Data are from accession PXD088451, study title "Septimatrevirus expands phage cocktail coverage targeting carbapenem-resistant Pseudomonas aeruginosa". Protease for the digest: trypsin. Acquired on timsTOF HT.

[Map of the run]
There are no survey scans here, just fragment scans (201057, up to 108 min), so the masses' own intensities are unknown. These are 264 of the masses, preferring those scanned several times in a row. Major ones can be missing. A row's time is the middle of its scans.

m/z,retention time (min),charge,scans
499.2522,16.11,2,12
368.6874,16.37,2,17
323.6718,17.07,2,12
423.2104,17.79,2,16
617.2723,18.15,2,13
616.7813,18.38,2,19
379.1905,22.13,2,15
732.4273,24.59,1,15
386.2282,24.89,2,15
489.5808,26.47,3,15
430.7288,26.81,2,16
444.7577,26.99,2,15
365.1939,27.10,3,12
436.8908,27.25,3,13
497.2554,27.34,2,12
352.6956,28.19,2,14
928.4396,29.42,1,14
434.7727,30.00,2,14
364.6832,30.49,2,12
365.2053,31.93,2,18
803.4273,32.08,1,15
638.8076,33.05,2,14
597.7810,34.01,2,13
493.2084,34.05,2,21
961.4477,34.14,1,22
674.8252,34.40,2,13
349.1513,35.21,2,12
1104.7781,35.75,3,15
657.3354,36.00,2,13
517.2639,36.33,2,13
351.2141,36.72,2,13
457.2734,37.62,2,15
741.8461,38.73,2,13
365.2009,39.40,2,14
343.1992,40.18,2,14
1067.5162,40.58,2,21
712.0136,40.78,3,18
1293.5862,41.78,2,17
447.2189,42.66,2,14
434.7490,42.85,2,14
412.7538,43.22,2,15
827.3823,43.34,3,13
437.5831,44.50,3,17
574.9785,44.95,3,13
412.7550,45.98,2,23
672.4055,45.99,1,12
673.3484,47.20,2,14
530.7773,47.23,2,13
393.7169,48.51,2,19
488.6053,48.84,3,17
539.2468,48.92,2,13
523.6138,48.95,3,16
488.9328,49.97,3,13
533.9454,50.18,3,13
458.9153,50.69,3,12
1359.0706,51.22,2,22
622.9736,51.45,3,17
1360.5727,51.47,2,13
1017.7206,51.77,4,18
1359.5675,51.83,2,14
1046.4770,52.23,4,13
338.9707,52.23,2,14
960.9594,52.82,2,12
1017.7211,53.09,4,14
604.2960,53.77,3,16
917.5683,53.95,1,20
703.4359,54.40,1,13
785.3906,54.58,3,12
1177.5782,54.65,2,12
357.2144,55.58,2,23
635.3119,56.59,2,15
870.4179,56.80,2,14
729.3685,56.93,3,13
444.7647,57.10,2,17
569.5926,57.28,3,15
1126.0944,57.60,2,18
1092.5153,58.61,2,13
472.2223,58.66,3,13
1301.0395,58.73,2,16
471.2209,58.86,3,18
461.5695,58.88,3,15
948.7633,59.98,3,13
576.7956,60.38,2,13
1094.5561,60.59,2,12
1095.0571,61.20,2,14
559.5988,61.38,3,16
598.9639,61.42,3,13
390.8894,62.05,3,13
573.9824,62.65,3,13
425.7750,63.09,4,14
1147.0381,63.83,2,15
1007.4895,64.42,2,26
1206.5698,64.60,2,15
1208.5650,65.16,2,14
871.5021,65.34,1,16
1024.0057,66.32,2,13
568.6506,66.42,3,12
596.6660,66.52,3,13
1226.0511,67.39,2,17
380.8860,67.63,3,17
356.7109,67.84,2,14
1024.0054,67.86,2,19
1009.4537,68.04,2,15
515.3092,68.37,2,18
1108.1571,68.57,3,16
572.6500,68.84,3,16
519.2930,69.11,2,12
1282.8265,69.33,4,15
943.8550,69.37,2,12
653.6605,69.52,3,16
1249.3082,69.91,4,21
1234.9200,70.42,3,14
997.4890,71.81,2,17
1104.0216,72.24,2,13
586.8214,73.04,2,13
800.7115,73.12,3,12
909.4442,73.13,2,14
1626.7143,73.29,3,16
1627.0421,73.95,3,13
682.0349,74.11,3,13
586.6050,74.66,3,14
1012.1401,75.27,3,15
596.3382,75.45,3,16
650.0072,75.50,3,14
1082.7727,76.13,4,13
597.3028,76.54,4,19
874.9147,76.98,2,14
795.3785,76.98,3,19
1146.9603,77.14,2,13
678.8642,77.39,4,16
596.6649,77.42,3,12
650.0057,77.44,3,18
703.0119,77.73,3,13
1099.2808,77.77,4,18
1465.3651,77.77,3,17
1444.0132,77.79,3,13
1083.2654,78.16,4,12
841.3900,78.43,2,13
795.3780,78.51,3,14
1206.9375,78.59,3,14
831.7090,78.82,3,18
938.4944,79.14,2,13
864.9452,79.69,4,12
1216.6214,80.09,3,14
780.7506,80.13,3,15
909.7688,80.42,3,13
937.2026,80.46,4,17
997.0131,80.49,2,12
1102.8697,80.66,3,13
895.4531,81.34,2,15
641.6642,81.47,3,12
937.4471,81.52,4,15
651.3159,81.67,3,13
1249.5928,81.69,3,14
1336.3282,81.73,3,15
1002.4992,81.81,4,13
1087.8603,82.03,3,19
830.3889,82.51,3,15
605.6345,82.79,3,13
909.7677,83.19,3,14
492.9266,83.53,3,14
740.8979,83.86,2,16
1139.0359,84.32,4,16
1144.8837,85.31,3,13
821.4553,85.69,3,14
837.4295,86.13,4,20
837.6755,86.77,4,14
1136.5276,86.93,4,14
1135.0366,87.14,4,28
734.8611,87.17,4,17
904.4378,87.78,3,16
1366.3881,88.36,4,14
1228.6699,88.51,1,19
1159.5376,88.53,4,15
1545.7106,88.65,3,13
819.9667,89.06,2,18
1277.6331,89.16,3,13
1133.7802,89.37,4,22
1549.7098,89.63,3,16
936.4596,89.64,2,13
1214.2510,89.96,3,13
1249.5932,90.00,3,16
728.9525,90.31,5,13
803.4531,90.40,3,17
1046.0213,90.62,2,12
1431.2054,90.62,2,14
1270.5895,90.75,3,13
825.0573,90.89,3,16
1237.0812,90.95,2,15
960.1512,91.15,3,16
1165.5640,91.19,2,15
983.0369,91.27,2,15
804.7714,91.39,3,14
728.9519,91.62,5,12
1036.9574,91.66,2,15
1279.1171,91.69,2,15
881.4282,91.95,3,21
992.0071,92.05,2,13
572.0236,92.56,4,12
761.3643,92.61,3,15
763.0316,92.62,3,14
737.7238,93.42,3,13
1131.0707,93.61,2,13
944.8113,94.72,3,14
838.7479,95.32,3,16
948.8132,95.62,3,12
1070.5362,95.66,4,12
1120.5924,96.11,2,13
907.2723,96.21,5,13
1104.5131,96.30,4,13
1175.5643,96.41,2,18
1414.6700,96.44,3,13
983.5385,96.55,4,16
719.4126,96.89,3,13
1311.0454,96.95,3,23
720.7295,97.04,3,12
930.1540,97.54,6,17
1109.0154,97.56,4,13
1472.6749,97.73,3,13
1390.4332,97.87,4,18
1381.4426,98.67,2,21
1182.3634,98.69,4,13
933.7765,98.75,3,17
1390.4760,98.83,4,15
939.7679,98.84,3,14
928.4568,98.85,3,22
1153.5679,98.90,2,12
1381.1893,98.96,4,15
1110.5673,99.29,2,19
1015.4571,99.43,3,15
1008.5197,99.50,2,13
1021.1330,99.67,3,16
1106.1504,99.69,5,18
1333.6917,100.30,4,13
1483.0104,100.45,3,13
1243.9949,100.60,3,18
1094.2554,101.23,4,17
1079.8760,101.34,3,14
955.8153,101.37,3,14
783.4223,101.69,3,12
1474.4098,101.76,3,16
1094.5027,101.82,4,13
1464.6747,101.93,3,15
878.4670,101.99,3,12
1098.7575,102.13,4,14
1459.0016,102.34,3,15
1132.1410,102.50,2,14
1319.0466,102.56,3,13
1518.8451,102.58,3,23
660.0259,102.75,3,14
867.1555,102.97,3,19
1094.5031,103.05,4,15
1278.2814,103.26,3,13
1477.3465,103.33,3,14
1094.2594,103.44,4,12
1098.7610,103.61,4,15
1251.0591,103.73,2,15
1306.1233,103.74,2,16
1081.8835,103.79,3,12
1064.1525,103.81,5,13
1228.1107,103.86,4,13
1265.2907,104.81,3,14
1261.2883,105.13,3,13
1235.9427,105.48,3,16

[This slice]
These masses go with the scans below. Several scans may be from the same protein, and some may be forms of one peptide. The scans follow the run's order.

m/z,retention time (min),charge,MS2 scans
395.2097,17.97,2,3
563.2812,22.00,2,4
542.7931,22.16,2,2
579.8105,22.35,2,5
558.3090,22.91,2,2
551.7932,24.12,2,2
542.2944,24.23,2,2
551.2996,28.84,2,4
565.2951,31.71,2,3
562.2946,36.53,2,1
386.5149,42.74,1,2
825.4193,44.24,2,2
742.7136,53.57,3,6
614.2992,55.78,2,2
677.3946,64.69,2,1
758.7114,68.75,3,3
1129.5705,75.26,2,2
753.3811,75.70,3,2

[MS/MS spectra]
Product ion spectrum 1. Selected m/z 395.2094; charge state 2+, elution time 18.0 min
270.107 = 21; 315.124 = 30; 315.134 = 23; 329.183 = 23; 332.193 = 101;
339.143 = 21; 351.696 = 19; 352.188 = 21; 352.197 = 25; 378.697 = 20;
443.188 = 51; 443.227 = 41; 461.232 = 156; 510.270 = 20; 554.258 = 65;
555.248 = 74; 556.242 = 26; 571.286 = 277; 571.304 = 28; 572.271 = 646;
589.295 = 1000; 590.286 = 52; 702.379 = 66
Matched peaks: 329.183 = b3, 332.193 = y3, 351.696 = y6(2+), 443.188 = int QEGQ, 443.227 = y4-H2O, 461.232 = y4, 571.286 = y5-H2O, 572.271 = y5-NH3, 589.295 = y5, 702.379 = y6
Match: SLQEGQK
Conf.: probable
Lower-ranked matches: n/a

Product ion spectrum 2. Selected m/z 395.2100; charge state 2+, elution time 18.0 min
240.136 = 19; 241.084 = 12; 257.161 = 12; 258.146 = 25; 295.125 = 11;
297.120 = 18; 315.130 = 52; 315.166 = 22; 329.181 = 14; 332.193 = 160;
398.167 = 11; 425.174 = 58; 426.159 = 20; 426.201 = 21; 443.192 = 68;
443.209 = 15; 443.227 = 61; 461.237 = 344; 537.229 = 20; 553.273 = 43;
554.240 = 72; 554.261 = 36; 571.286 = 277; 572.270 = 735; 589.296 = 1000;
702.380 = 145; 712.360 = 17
Same precursor as scan 1 and at about the same time. Shared peaks include that scan's b3, y3, y4, y5 and y6.
Matched peaks: 257.161 = y2-H2O, 258.146 = y2-NH3, 297.120 = int QEG-H2O, 315.130 = int QEG, 315.166 = y3-NH3, 329.181 = b3, 332.193 = y3, 443.192 = int QEGQ, 443.227 = y4-H2O, 461.237 = y4, 571.286 = y5-H2O, 572.270 = y5-NH3, 589.296 = y5, 702.380 = y6
Match: SLQEGQK
Conf.: secure
Lower-ranked matches: n/a

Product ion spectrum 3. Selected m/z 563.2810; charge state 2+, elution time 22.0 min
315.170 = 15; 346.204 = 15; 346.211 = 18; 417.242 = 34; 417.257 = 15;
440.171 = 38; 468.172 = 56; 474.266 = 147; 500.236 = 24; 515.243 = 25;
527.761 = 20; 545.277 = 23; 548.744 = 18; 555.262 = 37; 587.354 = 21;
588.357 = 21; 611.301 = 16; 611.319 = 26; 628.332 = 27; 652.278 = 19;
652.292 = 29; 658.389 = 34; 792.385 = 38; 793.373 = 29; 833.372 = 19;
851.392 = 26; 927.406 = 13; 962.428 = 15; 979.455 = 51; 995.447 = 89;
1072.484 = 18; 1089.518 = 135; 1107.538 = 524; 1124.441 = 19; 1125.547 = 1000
Matched peaks: 315.170 = b3, 346.211 = y3, 417.242 = y4, 468.172 = b4, 474.266 = y5, 587.354 = y6, 652.292 = b6, 658.389 = y7, 793.373 = y8-H2O, 833.372 = b9-H2O, 851.392 = b9, 962.428 = b10-NH3, 979.455 = b10
Match: KADEALGAAQK, carrying an aluminium ion in place of three protons (+23.958 Da) at an undetermined site
Conf.: probable
Lower-ranked matches: n/a

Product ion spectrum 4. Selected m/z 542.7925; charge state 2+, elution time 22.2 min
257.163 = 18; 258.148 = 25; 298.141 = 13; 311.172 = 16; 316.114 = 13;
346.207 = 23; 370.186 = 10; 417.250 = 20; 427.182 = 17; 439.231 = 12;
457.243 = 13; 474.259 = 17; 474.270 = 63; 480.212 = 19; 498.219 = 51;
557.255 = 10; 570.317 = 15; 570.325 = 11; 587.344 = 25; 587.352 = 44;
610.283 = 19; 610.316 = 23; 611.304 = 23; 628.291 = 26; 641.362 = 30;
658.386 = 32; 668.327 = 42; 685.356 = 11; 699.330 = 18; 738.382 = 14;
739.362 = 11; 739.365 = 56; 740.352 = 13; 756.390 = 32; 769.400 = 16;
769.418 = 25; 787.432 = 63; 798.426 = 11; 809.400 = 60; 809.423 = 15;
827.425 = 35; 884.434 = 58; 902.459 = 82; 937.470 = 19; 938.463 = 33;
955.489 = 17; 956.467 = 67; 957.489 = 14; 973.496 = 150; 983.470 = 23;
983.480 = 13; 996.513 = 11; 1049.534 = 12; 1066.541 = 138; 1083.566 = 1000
Matched peaks: no assignments
Match: no peptide assigned

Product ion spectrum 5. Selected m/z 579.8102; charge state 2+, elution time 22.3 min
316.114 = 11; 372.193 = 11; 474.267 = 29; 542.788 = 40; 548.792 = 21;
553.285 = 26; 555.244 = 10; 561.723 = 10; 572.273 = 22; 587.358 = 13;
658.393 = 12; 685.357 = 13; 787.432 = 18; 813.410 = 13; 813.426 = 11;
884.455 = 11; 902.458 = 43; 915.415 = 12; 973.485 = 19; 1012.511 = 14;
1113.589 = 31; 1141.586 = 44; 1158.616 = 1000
Relative to scan 3, the neutral mass is about 33.06 Da heavier. Shared peaks include that scan's y5, y6 and y7. Moved by the same mass: that scan's b6 to 685.357, b9 to 884.455, b10 to 1012.511.
Matched peaks: 372.193 = b3, 474.267 = y5, 555.244 = b5-NH3, 572.273 = b5, 587.358 = y6, 658.393 = y7, 685.357 = b6, 787.432 = y8, 813.410 = b8, 884.455 = b9, 902.458 = y9, 973.485 = y10, 1012.511 = b10, 1158.616 = precursor
Match: K[Carbamidomethyl]ADEALGAAQK
Conf.: favoured
Lower-ranked matches: [Carbamidomethyl]-KADEALGAAQK - outside chance
The doubt is over which residue is modified.

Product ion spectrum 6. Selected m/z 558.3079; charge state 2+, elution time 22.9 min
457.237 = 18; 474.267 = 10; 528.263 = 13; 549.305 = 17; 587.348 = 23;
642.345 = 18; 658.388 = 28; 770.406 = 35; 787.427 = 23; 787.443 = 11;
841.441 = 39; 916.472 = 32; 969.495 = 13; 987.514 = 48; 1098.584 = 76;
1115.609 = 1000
Matched peaks: no assignments
Match: unknown

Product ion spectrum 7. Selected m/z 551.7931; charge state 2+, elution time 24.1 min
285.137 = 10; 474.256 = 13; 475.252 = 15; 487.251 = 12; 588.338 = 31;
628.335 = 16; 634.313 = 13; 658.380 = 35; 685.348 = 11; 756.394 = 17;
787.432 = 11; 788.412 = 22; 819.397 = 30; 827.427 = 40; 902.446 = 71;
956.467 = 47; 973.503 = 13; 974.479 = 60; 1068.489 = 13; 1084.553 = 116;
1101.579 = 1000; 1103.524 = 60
Matched peaks: 475.252 = y5, 588.338 = y6, 628.335 = b6, 685.348 = b7, 756.394 = b8, 788.412 = y8, 827.427 = b9, 956.467 = b10, 974.479 = y10
Match: KADEALGAAQ[Deamidated]K
Conf.: secure
Lower-ranked matches: n/a

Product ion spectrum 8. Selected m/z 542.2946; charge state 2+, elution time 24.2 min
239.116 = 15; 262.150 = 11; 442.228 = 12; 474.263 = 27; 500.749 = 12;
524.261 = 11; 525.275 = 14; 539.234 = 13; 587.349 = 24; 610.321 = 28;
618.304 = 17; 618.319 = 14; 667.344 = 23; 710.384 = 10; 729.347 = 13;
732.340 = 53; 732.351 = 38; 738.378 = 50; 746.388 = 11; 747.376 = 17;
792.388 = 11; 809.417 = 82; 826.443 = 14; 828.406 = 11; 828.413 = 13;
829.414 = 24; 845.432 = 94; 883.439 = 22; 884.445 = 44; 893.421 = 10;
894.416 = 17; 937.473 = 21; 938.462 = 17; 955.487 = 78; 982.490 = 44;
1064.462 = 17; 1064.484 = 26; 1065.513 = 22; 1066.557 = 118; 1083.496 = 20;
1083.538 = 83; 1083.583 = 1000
Against scan 3, the neutral mass is about 41.97 Da lighter. The peaks in common include scan 3's y5 and y6. Moved by the same mass: that scan's b6 to 610.321, b9 to 809.417, b10 to 937.473.
Matched peaks: 474.263 = y5, 587.349 = y6, 610.321 = b6, 667.344 = b7, 710.384 = a8, 738.378 = b8, 792.388 = b9-NH3, 809.417 = b9, 884.445 = y9, 937.473 = b10, 938.462 = y10-NH3, 955.487 = y10, 1083.583 = precursor
Match: KAD[Dehydrated]EALGAAQK
Conf.: uncertain
Lower-ranked matches: KADE[Dehydrated]ALGAAQK - outside chance
The doubt is over which residue is modified.

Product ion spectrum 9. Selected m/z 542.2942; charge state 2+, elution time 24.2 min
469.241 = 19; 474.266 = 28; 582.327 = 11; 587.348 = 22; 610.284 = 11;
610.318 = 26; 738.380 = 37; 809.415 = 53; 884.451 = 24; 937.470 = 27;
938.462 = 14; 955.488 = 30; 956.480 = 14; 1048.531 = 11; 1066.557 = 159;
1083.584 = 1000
Against scan 3, the neutral mass is about 41.97 Da lighter. Recurring here: that scan's y5 and y6. Shifted by that mass: scan 3's b6 to 610.318, b9 to 809.415, b10 to 937.470.
Matched peaks: 469.241 = b10(2+), 474.266 = y5, 582.327 = a6, 587.348 = y6, 610.318 = b6, 738.380 = b8, 809.415 = b9, 884.451 = y9, 937.470 = b10, 938.462 = y10-NH3, 955.488 = y10, 1083.584 = precursor
Match: KAD[Dehydrated]EALGAAQK
Conf.: uncertain
Lower-ranked matches: KADE[Dehydrated]ALGAAQK - outside chance
The doubt is over which residue is modified.

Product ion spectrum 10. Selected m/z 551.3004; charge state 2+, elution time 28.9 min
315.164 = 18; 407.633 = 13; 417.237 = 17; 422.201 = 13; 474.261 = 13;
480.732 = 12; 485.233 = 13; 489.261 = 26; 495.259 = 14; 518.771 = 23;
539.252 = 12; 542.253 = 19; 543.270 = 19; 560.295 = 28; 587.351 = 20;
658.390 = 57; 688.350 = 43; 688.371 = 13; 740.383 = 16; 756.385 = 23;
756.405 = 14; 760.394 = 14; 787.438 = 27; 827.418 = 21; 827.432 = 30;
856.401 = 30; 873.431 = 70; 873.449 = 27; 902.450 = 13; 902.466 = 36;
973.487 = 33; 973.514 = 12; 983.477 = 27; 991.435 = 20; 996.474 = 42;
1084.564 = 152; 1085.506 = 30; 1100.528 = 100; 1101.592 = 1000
Against scan 7, this peptide measures about 0.99 Da lighter. The peaks in common include that scan's b8 and b9. Shifted by that mass: scan 7's y5 to 474.261, y6 to 587.351, y8 to 787.438, y10 to 973.487.
Matched peaks: 315.164 = b3, 474.261 = y5, 587.351 = y6, 658.390 = y7, 756.385 = b8, 787.438 = y8, 827.432 = b9, 902.450 = y9, 973.487 = y10, 1101.592 = precursor
Match: KADEALGAAQK
Conf.: probable
Lower-ranked matches: n/a

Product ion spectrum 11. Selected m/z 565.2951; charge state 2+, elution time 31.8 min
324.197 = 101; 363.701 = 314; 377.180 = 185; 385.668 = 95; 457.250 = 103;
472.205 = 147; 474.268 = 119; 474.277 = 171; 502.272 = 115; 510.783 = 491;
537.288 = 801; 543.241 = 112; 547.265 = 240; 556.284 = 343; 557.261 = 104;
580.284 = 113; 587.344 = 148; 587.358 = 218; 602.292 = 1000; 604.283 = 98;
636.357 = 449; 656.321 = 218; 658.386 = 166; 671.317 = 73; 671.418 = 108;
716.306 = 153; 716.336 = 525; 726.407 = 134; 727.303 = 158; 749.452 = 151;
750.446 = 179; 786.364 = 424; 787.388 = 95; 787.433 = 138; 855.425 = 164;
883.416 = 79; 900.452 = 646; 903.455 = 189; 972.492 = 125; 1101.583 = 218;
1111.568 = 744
Against scan 10, this peptide measures about 27.99 Da heavier. The peaks in common include that scan's y5, y6, y7 and y8. Moved by the same mass: scan 10's b9 to 855.425.
Matched peaks: 472.205 = b4, 474.268 = y5, 543.241 = b5, 556.284 = precursor-H2O(2+), 587.358 = y6, 656.321 = b6, 658.386 = y7, 787.433 = y8, 855.425 = b9
Match: K[Formyl]ADEALGAAQK
Conf.: uncertain
Lower-ranked matches: [Formyl]-KADEALGAAQK - outside chance
The doubt is over which residue is modified.

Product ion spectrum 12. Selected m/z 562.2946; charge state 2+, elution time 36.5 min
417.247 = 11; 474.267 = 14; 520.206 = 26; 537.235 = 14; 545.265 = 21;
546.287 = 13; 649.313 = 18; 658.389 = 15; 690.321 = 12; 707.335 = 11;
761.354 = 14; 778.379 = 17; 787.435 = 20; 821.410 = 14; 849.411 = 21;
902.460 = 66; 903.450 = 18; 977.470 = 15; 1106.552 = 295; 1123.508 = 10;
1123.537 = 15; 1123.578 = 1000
Matched peaks: 417.247 = y4, 474.267 = y5, 520.206 = b5-NH3, 537.235 = b5, 658.389 = y7, 707.335 = b7, 761.354 = b8-NH3, 778.379 = b8, 787.435 = y8, 821.410 = a9, 849.411 = b9, 977.470 = b10, 1123.578 = precursor
Match: KADEALGAAQK with a sodium ion in place of a proton (+21.982 Da); the site is not settled
Conf.: uncertain
Lower-ranked matches: n/a

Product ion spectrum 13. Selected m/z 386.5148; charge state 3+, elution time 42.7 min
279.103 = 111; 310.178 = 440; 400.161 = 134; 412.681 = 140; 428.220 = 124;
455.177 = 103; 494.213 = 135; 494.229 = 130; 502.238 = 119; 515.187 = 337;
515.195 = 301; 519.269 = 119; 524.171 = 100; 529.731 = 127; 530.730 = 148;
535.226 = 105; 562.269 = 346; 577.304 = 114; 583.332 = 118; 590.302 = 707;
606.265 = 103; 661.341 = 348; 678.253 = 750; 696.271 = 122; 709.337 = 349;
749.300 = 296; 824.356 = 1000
Matched peaks: 310.178 = y2, 400.161 = int DFH, 412.681 = y6(2+), 494.213 = y7(2+), 515.187 = int DFHD, 529.731 = y8(2+), 824.356 = y6
Match: VAYDFHDYK
Conf.: secure
Lower-ranked matches: n/a

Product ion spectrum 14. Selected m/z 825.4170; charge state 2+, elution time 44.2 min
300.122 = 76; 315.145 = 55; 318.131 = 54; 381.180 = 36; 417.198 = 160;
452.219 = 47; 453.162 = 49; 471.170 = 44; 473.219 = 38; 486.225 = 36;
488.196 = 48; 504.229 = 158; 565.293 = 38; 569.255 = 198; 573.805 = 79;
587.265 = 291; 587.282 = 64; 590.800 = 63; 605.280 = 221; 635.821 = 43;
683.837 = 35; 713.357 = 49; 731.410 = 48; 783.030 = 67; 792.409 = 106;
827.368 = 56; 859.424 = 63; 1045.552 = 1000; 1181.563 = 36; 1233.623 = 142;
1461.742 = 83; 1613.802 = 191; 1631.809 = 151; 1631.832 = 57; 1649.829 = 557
Matched peaks: 300.122 = b3-H2O, 318.131 = b3, 417.198 = b4, 486.225 = b5-H2O, 504.229 = b5, 565.293 = y12-NH3(2+), 573.805 = y12(2+), 587.265 = b6-H2O, 605.280 = b6, 792.409 = y8, 1045.552 = y11, 1233.623 = y13, 1461.742 = y15, 1649.829 = precursor
Match: STEVSTPGVTDATVASK
Conf.: probable
Lower-ranked matches: n/a
Protein: Tip attachment protein J domain-containing protein (PSV3_00140, A0AAE9VZF0, Pseudomonas phage PSV3)

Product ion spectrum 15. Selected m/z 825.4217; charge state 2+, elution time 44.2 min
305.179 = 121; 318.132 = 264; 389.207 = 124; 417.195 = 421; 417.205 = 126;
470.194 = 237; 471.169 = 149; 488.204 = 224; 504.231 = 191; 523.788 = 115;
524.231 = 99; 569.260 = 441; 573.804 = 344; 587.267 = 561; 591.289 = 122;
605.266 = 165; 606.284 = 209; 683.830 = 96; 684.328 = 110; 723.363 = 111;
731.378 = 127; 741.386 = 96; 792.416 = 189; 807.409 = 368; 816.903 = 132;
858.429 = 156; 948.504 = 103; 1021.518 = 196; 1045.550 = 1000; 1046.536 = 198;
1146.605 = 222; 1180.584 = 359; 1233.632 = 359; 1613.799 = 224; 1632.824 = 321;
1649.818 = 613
Same precursor as scan 14 and at about the same time. Shared peaks include scan 14's b3, b4, b5, b6, y8, y11, y12(2+) and y13.
Matched peaks: 305.179 = y3, 318.132 = b3, 389.207 = a4, 417.195 = b4, 504.231 = b5, 573.804 = y12(2+), 587.267 = b6-H2O, 605.266 = b6, 684.328 = b7-H2O, 731.378 = y15(2+), 792.416 = y8, 816.903 = precursor-NH3(2+), 858.429 = b9, 948.504 = y10, 1045.550 = y11, 1146.605 = y12, 1233.632 = y13, 1649.818 = precursor
Match: STEVSTPGVTDATVASK
Conf.: secure
Lower-ranked matches: n/a
Protein: Tip attachment protein J domain-containing protein (PSV3_00140, A0AAE9VZF0, Pseudomonas phage PSV3)

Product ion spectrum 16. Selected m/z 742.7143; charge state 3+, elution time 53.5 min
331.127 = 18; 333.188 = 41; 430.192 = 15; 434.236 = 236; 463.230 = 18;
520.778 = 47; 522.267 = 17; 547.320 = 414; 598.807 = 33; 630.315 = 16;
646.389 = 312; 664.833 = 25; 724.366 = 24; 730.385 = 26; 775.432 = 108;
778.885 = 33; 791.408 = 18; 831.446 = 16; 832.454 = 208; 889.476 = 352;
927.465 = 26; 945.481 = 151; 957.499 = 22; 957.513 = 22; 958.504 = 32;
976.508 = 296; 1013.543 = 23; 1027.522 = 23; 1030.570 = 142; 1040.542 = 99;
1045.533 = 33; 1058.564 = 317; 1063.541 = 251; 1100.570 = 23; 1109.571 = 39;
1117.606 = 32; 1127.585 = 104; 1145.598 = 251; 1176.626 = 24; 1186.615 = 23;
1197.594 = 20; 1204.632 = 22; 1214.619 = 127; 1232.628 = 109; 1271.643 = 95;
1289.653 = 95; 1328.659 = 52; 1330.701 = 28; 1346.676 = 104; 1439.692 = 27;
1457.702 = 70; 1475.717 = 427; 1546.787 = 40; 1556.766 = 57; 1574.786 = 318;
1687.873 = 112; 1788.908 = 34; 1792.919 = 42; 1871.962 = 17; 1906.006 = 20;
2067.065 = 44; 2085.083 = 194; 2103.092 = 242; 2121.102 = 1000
Matched peaks: 664.833 = b12-H2O(2+), 724.366 = y12(2+), 730.385 = b13(2+), 831.446 = y14(2+), 1100.570 = y9-H2O, 1328.659 = b12-H2O, 1346.676 = b12, 1546.787 = b14, 1788.908 = b16-NH3
Match: IDFGELTSNQIKLSC[Carbamidomethyl]VQDR isolated at M+3
Conf.: uncertain
Lower-ranked matches: n/a
Protein: Tip attachment protein J domain-containing protein (PSV3_00140, A0AAE9VZF0, Pseudomonas phage PSV3), if the peptide is right

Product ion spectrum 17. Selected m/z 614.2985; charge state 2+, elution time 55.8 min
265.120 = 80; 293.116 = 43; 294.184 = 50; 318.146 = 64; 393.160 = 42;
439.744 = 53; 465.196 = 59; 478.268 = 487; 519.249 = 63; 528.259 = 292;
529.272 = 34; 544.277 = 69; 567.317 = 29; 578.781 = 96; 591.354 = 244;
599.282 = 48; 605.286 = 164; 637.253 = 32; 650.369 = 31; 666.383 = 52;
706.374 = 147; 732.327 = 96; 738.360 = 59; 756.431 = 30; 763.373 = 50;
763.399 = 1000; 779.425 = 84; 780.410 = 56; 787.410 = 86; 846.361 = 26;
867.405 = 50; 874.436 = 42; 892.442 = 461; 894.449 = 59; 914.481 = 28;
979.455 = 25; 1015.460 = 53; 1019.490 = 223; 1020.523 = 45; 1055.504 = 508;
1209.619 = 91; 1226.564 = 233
Matched peaks: 265.120 = int TY, 293.116 = int YE, 294.184 = y2, 318.146 = b3-H2O, 465.196 = b4, 478.268 = y4, 519.249 = y9-H2O(2+), 528.259 = y9(2+), 578.781 = y10(2+), 591.354 = y5, 605.286 = precursor-H2O(2+), 637.253 = b6, 706.374 = y6, 732.327 = b7-H2O, 763.399 = y7, 874.436 = y8-H2O, 892.442 = y8, 1055.504 = y9
Match: ATYEGDIPSFK
Conf.: uncertain
Lower-ranked matches: ATYEGDLPSFK - uncertain
I/L variants: identical fragment masses.

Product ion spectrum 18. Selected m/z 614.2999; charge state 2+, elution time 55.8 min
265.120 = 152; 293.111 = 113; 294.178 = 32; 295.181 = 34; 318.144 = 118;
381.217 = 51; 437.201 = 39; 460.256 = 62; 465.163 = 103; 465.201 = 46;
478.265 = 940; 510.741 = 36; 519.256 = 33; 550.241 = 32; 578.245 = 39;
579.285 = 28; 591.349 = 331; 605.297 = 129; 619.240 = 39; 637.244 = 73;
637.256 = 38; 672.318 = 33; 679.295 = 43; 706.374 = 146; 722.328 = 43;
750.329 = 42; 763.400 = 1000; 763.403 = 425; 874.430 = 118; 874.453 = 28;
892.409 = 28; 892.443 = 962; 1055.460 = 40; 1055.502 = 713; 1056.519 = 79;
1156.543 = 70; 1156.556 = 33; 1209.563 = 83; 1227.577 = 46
Matched peaks: 265.120 = int TY, 293.111 = int YE, 294.178 = y2, 318.144 = b3-H2O, 381.217 = y3, 437.201 = a4, 460.256 = y4-H2O, 465.163 = int YEGD, 465.201 = b4, 478.265 = y4, 519.256 = y9-H2O(2+), 591.349 = y5, 605.297 = precursor-H2O(2+), 619.240 = b6-H2O, 637.244 = b6, 706.374 = y6, 750.329 = b7, 763.400 = y7, 874.430 = y8-H2O, 892.443 = y8, 1055.502 = y9, 1156.556 = y10
Match: ATYEGDIPSFK
Conf.: uncertain
Lower-ranked matches: ATYEGDLPSFK - uncertain
I/L variants: identical fragment masses.

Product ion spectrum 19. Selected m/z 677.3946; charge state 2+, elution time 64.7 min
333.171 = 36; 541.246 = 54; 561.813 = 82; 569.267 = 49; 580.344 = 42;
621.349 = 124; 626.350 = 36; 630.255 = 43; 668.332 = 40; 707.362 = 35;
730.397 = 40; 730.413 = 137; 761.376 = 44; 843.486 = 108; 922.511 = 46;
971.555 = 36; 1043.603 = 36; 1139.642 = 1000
Matched peaks: 333.171 = y3, 561.813 = y11-NH3(2+), 730.413 = y7, 843.486 = y8, 971.555 = y9, 1139.642 = y11
Match: ITPAQLNVIADAK
Conf.: probable
Lower-ranked matches: n/a

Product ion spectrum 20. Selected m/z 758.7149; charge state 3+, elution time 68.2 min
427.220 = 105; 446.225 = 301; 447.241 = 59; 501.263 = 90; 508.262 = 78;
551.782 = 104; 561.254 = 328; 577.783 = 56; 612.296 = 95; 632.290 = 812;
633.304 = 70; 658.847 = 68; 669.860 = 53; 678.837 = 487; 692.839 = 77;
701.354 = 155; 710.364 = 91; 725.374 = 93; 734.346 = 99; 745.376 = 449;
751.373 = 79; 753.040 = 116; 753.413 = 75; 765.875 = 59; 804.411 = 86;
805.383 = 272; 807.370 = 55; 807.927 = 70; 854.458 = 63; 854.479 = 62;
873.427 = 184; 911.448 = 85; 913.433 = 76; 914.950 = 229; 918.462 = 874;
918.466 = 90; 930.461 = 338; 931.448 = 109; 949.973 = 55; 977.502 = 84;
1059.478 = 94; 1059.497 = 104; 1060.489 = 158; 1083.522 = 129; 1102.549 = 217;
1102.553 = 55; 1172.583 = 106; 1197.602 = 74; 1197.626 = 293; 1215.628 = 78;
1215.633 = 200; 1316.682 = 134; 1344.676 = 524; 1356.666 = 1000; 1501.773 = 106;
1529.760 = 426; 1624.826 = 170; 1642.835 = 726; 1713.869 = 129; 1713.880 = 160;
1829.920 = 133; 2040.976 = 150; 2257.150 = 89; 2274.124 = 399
Matched peaks: 427.220 = int PSLE, 446.225 = y4, 508.262 = b9(2+), 551.782 = b10(2+), 561.254 = y5, 577.783 = y11-H2O(2+), 612.296 = int PSLEGQ, 632.290 = y6, 678.837 = y13(2+), 692.839 = b13-NH3(2+), 701.354 = b13(2+), 734.346 = b6, 745.376 = y7, 753.040 = precursor-NH3(3+), 805.383 = b7, 854.458 = b8-CH4SO, 873.427 = y8, 913.433 = y9-NH3, 914.950 = b17(2+), 918.462 = b8, 930.461 = y9, 949.973 = y18-NH3(2+), 1059.497 = y10, 1102.549 = b10, 1172.583 = y11, 1197.626 = b11-H2O, 1215.628 = b11, 1316.682 = a12, 1344.676 = b12, 1356.666 = y13, 1529.760 = b14, 1624.826 = b15-H2O, 1642.835 = b15, 1713.869 = b16, 2040.976 = b19, 2274.124 = precursor
Match: TKEM[Oxidation]LDALPSLEGQLADPDSK
Conf.: secure
Lower-ranked matches: n/a

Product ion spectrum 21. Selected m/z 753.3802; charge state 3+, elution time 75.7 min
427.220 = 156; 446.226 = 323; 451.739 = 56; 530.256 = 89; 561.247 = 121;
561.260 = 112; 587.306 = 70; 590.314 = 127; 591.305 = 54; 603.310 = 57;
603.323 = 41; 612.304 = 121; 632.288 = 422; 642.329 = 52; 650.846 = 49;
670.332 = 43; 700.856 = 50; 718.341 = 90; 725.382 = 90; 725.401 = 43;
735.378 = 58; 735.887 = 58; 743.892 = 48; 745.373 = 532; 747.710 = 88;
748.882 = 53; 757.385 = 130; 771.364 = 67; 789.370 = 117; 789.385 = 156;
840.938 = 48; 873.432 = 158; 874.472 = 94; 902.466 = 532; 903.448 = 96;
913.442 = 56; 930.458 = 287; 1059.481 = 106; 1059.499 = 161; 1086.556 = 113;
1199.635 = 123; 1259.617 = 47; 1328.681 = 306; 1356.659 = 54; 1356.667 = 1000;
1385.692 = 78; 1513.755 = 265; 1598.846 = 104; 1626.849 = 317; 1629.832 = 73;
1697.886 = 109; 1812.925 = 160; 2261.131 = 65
Relative to scan 20, this peptide measures about 16.00 Da lighter. Recurring here: scan 20's y4, y5, y6, y7, y8, y9, y10 and y13. Moved by the same mass: that scan's b6 to 718.341, b7 to 789.385, b8 to 902.466, b10 to 1086.556, b11 to 1199.635.
Matched peaks: 427.220 = int PSLE, 446.226 = y4, 451.739 = b8(2+), 530.256 = y10(2+), 561.247 = y5, 603.323 = b5, 612.304 = int PSLEGQ, 632.288 = y6, 670.332 = y13-NH3(2+), 718.341 = b6, 735.378 = y14(2+), 745.373 = y7, 747.710 = precursor-NH3(3+), 748.882 = b14-NH3(2+), 757.385 = b14(2+), 771.364 = b7-H2O, 789.385 = b7, 840.938 = b16-NH3(2+), 873.432 = y8, 874.472 = a8, 902.466 = b8, 913.442 = y9-NH3, 930.458 = y9, 1059.499 = y10, 1086.556 = b10, 1199.635 = b11, 1259.617 = y12, 1328.681 = b12, 1356.667 = y13, 1385.692 = b13, 1513.755 = b14, 1598.846 = a15, 1626.849 = b15, 1697.886 = b16, 1812.925 = b17
Match: TKEMLDALPSLEGQLADPDSK
Conf.: secure
Lower-ranked matches: n/a

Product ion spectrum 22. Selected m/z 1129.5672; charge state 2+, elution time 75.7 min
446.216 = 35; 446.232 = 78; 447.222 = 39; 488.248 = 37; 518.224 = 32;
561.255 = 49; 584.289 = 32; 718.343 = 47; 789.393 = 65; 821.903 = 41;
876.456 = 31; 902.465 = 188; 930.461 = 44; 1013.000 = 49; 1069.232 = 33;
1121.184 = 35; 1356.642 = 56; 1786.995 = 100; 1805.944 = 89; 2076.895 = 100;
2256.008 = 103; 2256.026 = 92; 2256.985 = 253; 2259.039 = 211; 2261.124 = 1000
The same neutral mass as scan 21, in a different charge state and at about the same time. Recurring here: scan 21's b6, b7, b8, y4, y5, y9 and y13.
Matched peaks: 446.232 = y4, 561.255 = y5, 718.343 = b6, 789.393 = b7, 876.456 = y17-NH3(2+), 902.465 = b8, 930.461 = y9, 1013.000 = b19(2+), 1356.642 = y13
Match: TKEMLDALPSLEGQLADPDSK
Conf.: probable
Lower-ranked matches: n/a

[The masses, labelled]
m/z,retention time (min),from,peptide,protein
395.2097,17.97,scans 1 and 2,SLQEGQK,-
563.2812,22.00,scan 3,"KADEALGAAQK, carrying an aluminium ion in place of three protons (+23.958 Da) at an undetermined site",-
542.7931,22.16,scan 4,unknown,-
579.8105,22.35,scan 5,K[Carbamidomethyl]ADEALGAAQK (site uncertain),-
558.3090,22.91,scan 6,unknown,-
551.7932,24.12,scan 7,KADEALGAAQ[Deamidated]K,-
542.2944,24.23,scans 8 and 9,KAD[Dehydrated]EALGAAQK (site uncertain),-
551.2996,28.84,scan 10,KADEALGAAQK,-
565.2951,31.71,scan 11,K[Formyl]ADEALGAAQK (uncertain),-
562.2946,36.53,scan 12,KADEALGAAQK + a sodium ion in place of a proton (+21.982 Da) (site open) (only a guess),-
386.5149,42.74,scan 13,VAYDFHDYK,-
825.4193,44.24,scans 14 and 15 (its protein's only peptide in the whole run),STEVSTPGVTDATVASK,Tip attachment protein J domain-containing protein (A0AAE9VZF0) (rests on one peptide)
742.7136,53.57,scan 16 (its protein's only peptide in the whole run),IDFGELTSNQIKLSC[Carbamidomethyl]VQDR isolated at M+3 (only a guess),"Tip attachment protein J domain-containing protein (A0AAE9VZF0), if the peptide is right (rests on one peptide)"
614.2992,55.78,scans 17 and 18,ATYEGDIPSFK (I or L uncertain),-
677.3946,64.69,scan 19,ITPAQLNVIADAK,-
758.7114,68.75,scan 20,TKEM[Oxidation]LDALPSLEGQLADPDSK,-
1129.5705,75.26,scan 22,TKEMLDALPSLEGQLADPDSK,-
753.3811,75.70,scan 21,TKEMLDALPSLEGQLADPDSK,-